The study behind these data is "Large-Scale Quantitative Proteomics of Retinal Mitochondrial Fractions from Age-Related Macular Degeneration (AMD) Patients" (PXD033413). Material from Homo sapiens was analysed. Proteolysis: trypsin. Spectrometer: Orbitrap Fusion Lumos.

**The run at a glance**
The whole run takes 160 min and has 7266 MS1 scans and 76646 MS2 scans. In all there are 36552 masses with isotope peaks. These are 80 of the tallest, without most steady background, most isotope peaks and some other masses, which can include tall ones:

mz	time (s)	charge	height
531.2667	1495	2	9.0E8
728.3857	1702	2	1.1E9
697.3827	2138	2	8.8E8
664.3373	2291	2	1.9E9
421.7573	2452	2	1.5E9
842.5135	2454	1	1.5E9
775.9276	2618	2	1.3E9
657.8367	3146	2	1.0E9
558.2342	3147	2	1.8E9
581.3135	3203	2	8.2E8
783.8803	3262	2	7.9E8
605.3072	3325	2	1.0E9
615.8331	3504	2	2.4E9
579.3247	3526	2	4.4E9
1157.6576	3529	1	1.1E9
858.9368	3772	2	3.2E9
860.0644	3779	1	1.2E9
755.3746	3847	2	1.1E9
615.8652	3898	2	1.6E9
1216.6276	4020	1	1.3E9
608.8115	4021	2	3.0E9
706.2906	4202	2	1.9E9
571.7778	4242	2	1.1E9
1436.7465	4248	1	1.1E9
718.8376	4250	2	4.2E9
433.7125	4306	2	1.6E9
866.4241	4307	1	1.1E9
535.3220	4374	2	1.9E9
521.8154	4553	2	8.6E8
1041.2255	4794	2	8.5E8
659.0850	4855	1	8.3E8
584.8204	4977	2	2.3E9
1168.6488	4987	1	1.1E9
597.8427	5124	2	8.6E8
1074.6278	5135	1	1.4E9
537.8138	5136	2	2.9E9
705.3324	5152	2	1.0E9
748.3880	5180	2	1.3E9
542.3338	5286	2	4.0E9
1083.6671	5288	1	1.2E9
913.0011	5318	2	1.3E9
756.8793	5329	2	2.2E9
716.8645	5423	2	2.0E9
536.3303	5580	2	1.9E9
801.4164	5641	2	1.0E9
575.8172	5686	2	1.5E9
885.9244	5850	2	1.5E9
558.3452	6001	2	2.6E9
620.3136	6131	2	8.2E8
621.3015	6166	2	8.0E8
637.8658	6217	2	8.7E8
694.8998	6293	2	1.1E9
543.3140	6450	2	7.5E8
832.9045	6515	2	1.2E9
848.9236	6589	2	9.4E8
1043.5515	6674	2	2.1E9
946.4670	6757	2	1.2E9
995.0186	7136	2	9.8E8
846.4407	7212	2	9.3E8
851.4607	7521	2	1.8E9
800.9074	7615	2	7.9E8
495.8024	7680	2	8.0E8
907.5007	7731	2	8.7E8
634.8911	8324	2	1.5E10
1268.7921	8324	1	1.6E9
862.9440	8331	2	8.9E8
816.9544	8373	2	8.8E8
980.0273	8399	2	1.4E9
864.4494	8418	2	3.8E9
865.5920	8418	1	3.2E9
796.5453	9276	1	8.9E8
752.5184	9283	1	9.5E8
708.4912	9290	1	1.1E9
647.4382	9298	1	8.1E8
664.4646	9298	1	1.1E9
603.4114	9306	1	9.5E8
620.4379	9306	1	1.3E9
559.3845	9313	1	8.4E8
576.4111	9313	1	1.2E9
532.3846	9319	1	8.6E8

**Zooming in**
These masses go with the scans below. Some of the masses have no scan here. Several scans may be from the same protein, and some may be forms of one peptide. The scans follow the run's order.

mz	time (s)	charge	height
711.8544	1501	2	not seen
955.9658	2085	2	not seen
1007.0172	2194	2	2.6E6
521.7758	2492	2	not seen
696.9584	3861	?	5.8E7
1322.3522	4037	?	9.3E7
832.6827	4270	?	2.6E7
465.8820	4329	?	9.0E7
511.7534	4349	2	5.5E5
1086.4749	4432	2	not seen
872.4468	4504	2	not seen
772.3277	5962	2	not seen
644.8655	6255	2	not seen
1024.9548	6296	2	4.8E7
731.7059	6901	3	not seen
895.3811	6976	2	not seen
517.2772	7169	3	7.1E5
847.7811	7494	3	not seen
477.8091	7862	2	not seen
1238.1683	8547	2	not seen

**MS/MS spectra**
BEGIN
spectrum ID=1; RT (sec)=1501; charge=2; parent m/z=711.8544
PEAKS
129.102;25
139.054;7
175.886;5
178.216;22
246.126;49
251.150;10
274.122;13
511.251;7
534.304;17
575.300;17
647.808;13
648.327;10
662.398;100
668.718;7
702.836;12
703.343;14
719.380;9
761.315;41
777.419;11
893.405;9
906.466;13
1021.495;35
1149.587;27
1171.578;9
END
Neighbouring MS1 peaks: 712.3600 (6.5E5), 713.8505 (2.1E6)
Ions assigned:
ion	m/z
y5	662.398
y6	777.419
y7	906.466
y8	1021.495
y8(2+)	511.251
y9	1149.587
y9(2+)	575.300
b2	274.122
b6	761.315
y1-H2O	129.102
a2	246.126
precursor-NH3(2+)	703.343
Match: C[Carbamidomethyl]LKDEDPYVRK (99%)

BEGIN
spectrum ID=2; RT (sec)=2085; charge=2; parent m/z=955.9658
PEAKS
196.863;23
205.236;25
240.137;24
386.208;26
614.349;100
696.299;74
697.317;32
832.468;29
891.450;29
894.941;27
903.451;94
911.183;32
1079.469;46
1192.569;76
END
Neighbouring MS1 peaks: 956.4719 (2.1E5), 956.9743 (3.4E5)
Ions assigned: nothing assigned
Match: not identified

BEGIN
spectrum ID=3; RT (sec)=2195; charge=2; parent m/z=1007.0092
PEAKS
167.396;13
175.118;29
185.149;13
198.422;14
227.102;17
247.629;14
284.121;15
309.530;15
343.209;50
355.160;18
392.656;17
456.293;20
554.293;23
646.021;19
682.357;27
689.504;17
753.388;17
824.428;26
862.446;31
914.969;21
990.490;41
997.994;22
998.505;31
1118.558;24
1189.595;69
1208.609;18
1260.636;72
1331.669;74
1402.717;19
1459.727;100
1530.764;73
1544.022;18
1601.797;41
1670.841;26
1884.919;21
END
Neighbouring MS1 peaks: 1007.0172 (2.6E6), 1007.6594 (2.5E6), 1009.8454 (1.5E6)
Ions assigned:
ion	m/z
y1	175.118
y3	343.209
y4	456.293
y8	862.446
y9	990.490
y10	1118.558
y11	1189.595
y12	1260.636
y13	1331.669
y14	1402.717
y15	1459.727
y16	1530.764
y17	1601.797
y20	1884.919
b6	554.293
b8	682.357
b9	753.388
b10	824.428
b14	1208.609
precursor-H2O(2+)	997.994
precursor-NH3(2+)	998.505
int PE	227.102
int GPE	284.121
int GPEA	355.160
Match: KGPEAAGAAAAQQGGYEIPAR (99%)

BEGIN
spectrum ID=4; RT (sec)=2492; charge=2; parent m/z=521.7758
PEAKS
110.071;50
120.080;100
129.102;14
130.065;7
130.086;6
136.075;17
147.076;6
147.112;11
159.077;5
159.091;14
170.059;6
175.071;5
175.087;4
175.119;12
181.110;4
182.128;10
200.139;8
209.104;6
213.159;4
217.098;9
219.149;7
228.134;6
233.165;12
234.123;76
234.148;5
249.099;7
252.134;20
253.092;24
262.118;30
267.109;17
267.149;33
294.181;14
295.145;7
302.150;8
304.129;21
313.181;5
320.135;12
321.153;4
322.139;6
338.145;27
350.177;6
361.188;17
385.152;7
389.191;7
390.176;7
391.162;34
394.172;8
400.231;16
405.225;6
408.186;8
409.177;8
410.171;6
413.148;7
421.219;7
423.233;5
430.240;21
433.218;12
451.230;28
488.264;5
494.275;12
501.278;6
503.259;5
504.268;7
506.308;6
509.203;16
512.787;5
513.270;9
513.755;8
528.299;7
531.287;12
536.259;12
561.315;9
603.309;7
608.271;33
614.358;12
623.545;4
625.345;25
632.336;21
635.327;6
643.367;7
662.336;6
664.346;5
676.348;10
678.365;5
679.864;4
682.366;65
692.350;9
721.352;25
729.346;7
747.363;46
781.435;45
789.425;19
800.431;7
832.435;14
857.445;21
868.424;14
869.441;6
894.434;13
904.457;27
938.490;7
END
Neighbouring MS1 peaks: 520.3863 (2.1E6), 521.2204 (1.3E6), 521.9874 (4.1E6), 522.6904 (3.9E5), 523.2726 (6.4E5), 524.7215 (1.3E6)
Ions assigned:
ion	m/z
y1	147.112
y2	294.181
y5	625.345
y6	682.366
y7	781.435
b2	262.118
b3	361.188
y1-H2O	129.102
y1-NH3	130.086
a2	234.123
int GPP	252.134
int GPPH	389.191
Imm-H	110.071
Imm-F	120.080
Match: NFVGPPHFK (99%)
Looks chimeric with: FFDTTPTGR [z=2] - y1 175.119, b2 295.145, b3 410.171, y4 430.240, y5 531.287, y6 632.336, y7 747.363, y8 894.434

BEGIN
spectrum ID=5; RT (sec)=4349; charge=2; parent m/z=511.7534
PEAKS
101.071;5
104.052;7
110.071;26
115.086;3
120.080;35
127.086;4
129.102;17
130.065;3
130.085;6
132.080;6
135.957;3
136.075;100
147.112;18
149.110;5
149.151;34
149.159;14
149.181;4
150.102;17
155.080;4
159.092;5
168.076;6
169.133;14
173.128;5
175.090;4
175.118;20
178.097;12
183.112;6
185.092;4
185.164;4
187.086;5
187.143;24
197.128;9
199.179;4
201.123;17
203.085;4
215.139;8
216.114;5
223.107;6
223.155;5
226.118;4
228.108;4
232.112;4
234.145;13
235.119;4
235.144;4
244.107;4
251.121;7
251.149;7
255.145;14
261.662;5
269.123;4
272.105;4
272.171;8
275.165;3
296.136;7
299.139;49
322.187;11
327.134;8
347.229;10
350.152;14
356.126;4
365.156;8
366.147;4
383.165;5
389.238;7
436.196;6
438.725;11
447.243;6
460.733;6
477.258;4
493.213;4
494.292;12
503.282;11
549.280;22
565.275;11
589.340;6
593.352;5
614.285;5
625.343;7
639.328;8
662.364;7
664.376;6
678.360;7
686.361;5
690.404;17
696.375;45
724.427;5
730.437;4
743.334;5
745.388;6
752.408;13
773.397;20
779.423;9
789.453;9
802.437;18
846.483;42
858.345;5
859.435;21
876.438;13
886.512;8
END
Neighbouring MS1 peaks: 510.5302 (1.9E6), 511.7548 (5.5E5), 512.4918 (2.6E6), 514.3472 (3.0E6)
Ions assigned:
ion	m/z
y1	147.112
y2	234.145
y3	347.229
y4	494.292
y5	625.343
y6	696.375
y7	859.435
b2	327.134
y1-H2O	129.102
y1-NH3	130.085
y6-H2O	678.360
a2	299.139
int AMF	350.152
int YAM	366.147
Imm-M	104.052
Imm-F	120.080
Imm-Y	136.075
Match: YYAMFLSK (99%)

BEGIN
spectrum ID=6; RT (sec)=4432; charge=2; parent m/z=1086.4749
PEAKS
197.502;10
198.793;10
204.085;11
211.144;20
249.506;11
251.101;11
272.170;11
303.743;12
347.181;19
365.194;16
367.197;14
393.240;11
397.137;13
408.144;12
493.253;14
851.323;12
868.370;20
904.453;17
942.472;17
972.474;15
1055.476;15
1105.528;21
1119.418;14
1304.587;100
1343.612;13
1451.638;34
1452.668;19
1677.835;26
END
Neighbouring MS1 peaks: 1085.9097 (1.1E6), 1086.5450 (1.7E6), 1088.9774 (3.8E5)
Ions assigned:
ion	m/z
y9	904.453
y13	1304.587
y14	1451.638
b7	868.370
a2	251.101
Match: YDHGTFFPMGDEGASSQIGR (60%)

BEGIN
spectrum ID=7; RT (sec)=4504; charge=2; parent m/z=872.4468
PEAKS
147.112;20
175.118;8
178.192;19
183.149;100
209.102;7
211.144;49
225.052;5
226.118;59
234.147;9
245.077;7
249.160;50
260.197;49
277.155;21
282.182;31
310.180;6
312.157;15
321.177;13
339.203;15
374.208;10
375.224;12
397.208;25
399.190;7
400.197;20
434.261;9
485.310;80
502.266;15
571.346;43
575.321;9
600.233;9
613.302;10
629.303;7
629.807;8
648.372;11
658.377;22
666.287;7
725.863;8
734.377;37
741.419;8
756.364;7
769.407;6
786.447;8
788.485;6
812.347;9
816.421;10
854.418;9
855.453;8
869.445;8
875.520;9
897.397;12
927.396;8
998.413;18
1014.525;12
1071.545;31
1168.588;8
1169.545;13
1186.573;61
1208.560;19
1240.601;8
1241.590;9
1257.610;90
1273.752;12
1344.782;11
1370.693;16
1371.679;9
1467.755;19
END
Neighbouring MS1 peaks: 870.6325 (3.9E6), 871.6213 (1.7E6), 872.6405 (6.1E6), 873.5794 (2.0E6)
Ions assigned: nothing assigned
Match: no reliable match

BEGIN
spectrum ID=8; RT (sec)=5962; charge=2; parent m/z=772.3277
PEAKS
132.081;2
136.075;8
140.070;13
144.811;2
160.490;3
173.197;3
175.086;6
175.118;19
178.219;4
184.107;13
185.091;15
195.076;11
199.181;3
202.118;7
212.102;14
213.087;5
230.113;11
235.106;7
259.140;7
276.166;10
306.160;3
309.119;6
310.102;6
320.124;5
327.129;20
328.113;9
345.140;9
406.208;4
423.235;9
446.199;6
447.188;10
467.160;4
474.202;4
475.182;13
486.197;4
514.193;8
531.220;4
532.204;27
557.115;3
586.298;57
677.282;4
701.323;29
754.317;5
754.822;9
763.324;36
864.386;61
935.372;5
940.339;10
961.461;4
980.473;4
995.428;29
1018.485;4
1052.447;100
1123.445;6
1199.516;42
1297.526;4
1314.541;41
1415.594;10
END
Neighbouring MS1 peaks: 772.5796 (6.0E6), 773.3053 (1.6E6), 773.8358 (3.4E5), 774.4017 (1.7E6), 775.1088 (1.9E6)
Ions assigned:
ion	m/z
y1	175.118
y2	276.166
y3	423.235
y4	586.298
y5	701.323
y6	864.386
y7	995.428
y8	1052.447
y9	1199.516
y10	1314.541
y11	1415.594
b2	230.113
b3	345.140
y2-NH3	259.140
y3-NH3	406.208
y10-NH3	1297.526
b2-H2O	212.102
b2-NH3	213.087
b3-H2O	327.129
b3-NH3	328.113
b4-H2O	474.202
b4-NH3	475.182
b5-H2O	531.220
b5-NH3	532.204
b8-H2O	940.339
a2	202.118
precursor-H2O(2+)	763.324
int DFG	320.124
int GMYD	467.160
Imm-Y	136.075
Match: QTDFGMYDYFTR (99%)

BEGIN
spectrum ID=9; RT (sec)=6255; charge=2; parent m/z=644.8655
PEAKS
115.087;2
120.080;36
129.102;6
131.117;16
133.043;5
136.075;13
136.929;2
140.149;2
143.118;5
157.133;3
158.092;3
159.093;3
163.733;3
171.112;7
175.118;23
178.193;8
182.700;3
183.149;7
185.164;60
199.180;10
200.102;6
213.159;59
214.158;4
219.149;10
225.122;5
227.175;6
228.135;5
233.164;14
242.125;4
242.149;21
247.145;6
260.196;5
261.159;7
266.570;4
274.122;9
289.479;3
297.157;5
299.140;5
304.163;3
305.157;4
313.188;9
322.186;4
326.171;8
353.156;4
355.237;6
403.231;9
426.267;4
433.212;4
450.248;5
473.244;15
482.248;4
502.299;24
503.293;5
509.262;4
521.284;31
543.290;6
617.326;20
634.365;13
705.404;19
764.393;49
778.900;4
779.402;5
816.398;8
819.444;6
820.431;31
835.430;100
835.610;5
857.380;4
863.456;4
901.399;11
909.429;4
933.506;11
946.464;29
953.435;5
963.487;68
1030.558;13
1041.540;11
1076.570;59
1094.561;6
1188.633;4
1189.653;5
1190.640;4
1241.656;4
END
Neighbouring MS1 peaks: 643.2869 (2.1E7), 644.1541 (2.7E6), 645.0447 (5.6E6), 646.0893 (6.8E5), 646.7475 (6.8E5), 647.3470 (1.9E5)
Ions assigned:
ion	m/z
y1	175.118
y2	304.163
y3	403.231
y4	502.299
y5	617.326
y6	764.393
y7	835.430
y8	963.487
y8(2+)	482.248
y9	1076.570
y10	1189.653
b2	213.159
y1-NH3	158.092
y8-NH3	946.464
y8-H2O(2+)	473.244
a2	185.164
int LL-CO	199.180
int QA	200.102
int LL	227.175
int LQ	242.149
int LQA	313.188
Imm-F	120.080
Match: VLLQAFDVVER (99%)

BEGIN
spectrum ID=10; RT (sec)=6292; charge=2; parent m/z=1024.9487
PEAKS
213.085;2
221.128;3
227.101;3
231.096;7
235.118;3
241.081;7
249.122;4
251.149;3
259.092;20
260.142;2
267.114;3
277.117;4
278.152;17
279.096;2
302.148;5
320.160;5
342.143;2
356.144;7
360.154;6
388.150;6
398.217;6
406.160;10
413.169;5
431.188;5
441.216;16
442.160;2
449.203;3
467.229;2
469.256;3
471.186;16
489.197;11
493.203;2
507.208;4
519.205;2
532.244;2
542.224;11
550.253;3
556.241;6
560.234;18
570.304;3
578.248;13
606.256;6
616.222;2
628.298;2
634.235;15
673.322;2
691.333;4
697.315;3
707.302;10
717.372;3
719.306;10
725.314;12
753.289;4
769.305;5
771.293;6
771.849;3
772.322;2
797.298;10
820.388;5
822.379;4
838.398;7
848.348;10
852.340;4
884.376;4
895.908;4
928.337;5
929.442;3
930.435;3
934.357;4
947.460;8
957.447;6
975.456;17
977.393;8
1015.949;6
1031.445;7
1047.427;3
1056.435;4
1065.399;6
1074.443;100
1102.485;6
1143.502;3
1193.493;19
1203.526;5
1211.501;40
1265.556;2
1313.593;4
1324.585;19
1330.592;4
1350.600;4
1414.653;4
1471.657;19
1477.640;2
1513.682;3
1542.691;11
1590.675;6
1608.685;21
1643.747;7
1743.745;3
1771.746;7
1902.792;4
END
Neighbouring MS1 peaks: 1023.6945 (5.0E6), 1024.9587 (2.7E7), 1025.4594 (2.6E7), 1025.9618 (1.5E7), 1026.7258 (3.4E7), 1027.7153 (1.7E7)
Ions assigned:
ion	m/z
y2	278.152
y3	441.216
y4	556.241
y5	719.306
y6	848.348
y7	977.393
y8	1074.443
y9	1211.501
y9(2+)	606.256
y10	1324.585
y11	1471.657
y12	1542.691
y12(2+)	771.849
y13	1643.747
y13(2+)	822.379
y14(2+)	895.908
b2	259.092
b3	406.160
b4	507.208
b5	578.248
b6	725.314
b7	838.398
b8	975.456
b11	1330.592
b13	1608.685
b14	1771.746
b15	1902.792
y2-H2O	260.142
y8-H2O	1056.435
y9-H2O	1193.493
b2-H2O	241.081
b3-H2O	388.150
b4-H2O	489.197
b5-H2O	560.234
b6-H2O	707.302
b7-H2O	820.388
b8-H2O	957.447
b13-H2O	1590.675
a2	231.096
a5	550.253
a6	697.315
a8	947.460
a14	1743.745
precursor-H2O(2+)	1015.949
int FT-CO	221.128
int PE	227.101
int HP	235.118
int FT	249.122
int LH	251.149
int EF	277.117
int YD	279.096
int FTA-H2O	302.148
int FTA	320.160
int PEE	356.144
int FLH	398.217
int YDY	442.160
int EFTA	449.203
int FTAF	467.229
int AFLH	469.256
int HPEE	493.203
int PEEY	519.205
int PEEYD	634.235
int PEEYDY	797.298
Match: EEFTAFLHPEEYDYMK (99%)

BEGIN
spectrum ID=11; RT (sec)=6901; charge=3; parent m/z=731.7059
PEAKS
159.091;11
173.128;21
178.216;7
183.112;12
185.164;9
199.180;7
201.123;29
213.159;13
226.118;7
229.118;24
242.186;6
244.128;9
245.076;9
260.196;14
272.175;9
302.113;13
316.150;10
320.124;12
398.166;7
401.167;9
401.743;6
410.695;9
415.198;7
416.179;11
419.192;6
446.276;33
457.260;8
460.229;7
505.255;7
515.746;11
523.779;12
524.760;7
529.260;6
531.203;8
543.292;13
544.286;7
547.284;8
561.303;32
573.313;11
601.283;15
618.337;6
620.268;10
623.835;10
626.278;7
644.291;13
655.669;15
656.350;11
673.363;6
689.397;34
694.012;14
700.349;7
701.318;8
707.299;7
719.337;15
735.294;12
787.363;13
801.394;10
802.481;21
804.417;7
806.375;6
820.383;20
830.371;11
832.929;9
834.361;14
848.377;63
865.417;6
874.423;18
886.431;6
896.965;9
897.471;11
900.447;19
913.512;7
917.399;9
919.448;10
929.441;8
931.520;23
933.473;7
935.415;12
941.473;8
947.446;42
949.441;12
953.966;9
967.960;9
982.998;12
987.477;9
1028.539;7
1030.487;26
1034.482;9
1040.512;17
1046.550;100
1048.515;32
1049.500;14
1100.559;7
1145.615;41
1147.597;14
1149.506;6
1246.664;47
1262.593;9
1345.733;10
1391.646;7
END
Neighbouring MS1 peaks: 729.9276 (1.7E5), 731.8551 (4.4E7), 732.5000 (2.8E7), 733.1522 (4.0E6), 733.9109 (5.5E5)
Ions assigned:
ion	m/z
y2	260.196
y3	446.276
y4	561.303
y5	689.397
y6	802.481
y6(2+)	401.743
y7	931.520
y8	1046.550
y8(2+)	523.779
y9	1145.615
y9(2+)	573.313
y10	1246.664
y10(2+)	623.835
y11	1345.733
y11(2+)	673.363
y14(2+)	832.929
y17(2+)	982.998
y17(3+)	655.669
y18(2+)	1040.512
y18(3+)	694.012
b2	229.118
b4	401.167
b5	529.260
b6	644.291
b8	848.377
b9	947.446
b12	1262.593
b16(2+)	874.423
y2-H2O	242.186
y4-H2O	543.292
y7-H2O	913.512
y7-H2O(2+)	457.260
y8-H2O	1028.539
b6-H2O	626.278
b8-H2O	830.371
b8-NH3(2+)	416.179
b9-H2O	929.441
b10-H2O	1030.487
b10-H2O(2+)	515.746
b16-H2O(2+)	865.417
a2	201.123
a8	820.383
a9	919.448
int DK	244.128
int DE	245.076
int DW	302.113
int TVD	316.150
int DGF	320.124
int DWI	415.198
int DGFV	419.192
Imm-W	159.091
Match: IDGDKDGFVTVDELKDWIK (99%)

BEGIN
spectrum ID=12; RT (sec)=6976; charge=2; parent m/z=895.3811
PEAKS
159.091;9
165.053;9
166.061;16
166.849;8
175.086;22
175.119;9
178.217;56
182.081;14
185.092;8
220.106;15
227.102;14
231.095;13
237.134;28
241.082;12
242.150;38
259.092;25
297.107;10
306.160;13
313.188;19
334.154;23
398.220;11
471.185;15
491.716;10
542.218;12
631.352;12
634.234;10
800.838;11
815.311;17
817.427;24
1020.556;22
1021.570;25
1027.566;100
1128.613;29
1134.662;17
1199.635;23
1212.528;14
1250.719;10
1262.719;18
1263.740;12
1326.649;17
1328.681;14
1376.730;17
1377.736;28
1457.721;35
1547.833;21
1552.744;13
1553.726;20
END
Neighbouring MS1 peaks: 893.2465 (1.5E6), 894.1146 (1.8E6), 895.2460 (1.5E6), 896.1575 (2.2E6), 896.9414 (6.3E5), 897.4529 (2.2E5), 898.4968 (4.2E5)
Relative to scan 10, this peptide measures about 259.14 Da lighter. Recurring here: scan 10's b2. Moved by the same mass: that scan's y3 to 182.081 (y1 here), y4 to 297.107 (y2 here), y8 to 815.311 (y6 here), y11 to 1212.528 (y9 here).
Ions assigned:
ion	m/z
y1	182.081
y2	297.107
y6	815.311
y9	1212.528
b2	259.092
b2-H2O	241.082
a2	231.095
Match: EEFTAFLHPEEYDY (90%)

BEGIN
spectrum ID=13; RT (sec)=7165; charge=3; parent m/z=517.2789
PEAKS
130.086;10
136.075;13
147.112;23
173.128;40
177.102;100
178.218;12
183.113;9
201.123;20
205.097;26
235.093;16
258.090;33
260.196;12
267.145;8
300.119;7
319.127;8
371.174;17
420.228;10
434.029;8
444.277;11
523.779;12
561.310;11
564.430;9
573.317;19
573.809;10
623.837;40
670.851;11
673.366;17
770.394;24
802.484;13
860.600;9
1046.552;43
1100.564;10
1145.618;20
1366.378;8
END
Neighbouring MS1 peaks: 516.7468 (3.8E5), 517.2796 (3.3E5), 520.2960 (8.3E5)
Against scan 11, this peptide measures about 643.28 Da lighter. Shared peaks include that scan's y2, y6, y8, y8(2+), y9, y9(2+), y10(2+) and y11(2+). Moved by the same mass: that scan's b8 to 205.097 (b2 here).
Ions assigned:
ion	m/z
y1	147.112
y2	260.196
y6	802.484
y8	1046.552
y8(2+)	523.779
y9	1145.618
y9(2+)	573.317
y10(2+)	623.837
y11(2+)	673.366
b2	205.097
y1-NH3	130.086
a2	177.102
int VT-CO	173.128
int VT-H2O	183.113
int VT	201.123
Match: GFVTVDELKDWIK (99%)

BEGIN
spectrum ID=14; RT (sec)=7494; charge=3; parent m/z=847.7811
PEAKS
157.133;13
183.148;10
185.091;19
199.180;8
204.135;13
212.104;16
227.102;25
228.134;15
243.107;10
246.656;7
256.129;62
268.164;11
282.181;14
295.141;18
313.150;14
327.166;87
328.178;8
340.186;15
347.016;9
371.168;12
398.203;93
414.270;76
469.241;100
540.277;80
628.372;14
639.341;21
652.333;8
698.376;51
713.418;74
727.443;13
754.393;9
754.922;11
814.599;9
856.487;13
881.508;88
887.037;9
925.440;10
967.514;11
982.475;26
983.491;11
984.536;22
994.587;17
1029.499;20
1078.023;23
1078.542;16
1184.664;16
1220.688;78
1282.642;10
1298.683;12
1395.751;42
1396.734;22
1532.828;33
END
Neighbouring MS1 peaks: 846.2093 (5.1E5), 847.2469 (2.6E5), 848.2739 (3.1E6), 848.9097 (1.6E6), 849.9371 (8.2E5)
Ions assigned:
ion	m/z
y7	713.418
y9	881.508
y10	994.587
y12	1220.688
y15	1532.828
b2	185.091
b3	256.129
b4	327.166
b5	398.203
b6	469.241
b7	540.277
b8	639.341
a3	228.134
int PE	227.102
int GGQ	243.107
int PGL	268.164
int LPA	282.181
int QPS-H2O	295.141
int QPS	313.150
int PEL	340.186
int GGQQ	371.168
int PSQPEL	652.333
Match: [Acetyl]-AAAAAAAVGGQQPSQPELPAPGLALDK (90%)

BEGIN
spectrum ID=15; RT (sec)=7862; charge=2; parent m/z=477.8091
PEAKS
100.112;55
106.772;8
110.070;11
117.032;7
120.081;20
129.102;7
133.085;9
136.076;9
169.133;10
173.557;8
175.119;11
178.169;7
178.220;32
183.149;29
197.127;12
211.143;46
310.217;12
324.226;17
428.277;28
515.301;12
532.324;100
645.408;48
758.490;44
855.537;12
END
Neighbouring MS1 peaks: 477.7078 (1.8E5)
Ions assigned:
ion	m/z
y1	175.119
y4	532.324
y5	645.408
y6	758.490
y7	855.537
y7(2+)	428.277
b2	197.127
b3	310.217
y4-NH3	515.301
a2	169.133
int PL-CO	183.149
int PL	211.143
int PLL	324.226
Imm-F	120.081
Match: VPLLPFLR (99%)

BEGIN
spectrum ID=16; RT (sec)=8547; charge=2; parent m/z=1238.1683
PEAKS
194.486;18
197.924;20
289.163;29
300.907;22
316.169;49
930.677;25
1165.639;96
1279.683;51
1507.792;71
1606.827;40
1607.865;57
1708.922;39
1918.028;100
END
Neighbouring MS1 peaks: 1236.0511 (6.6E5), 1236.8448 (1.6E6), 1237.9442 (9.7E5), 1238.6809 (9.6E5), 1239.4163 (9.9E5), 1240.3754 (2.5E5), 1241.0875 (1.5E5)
Ions assigned:
ion	m/z
y2	289.163
y9	1165.639
y10	1279.683
y12	1507.792
y16	1918.028
b3	316.169
Match: IAMLEPLTVDLNPQYYLLVNR (90%)

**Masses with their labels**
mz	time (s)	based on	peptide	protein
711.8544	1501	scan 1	C[Carbamidomethyl]LKDEDPYVRK	AP2B1 (or a close relative)
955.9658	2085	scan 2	unlabelled	-
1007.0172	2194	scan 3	KGPEAAGAAAAQQGGYEIPAR	KLC3
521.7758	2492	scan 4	NFVGPPHFK	CYFIP2
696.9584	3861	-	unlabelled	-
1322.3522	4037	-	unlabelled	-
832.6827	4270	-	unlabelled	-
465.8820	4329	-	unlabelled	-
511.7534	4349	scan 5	YYAMFLSK	UBR3
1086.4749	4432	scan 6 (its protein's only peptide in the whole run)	YDHGTFFPMGDEGASSQIGR (uncertain)	HDAC6, if the peptide is right (rests on one peptide)
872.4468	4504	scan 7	unlabelled	-
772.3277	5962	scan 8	QTDFGMYDYFTR	PI4KA (or a close relative)
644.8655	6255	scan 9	VLLQAFDVVER	TAB1
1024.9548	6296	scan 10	EEFTAFLHPEEYDYMK	CALU
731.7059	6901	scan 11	IDGDKDGFVTVDELKDWIK	CALU
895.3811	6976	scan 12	EEFTAFLHPEEYDY	CALU
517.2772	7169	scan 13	GFVTVDELKDWIK	CALU
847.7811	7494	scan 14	[Acetyl]-AAAAAAAVGGQQPSQPELPAPGLALDK	UBR3
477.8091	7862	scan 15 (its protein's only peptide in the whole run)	VPLLPFLR	UST (rests on one peptide)
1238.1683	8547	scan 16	IAMLEPLTVDLNPQYYLLVNR	KIFBP

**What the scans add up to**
- Scans 5 and 14: 2 peptides of E3 ubiquitin-protein ligase UBR3 (UBR3, Q6ZT12). These scans cover residues 2-28 and 637-644 of its 1888 residues.
- Scans 10, 11, 12 and 13: 4 peptides of Calumenin (CALU, O43852). These scans cover residues 80-98 and 174-189 of its 315 residues.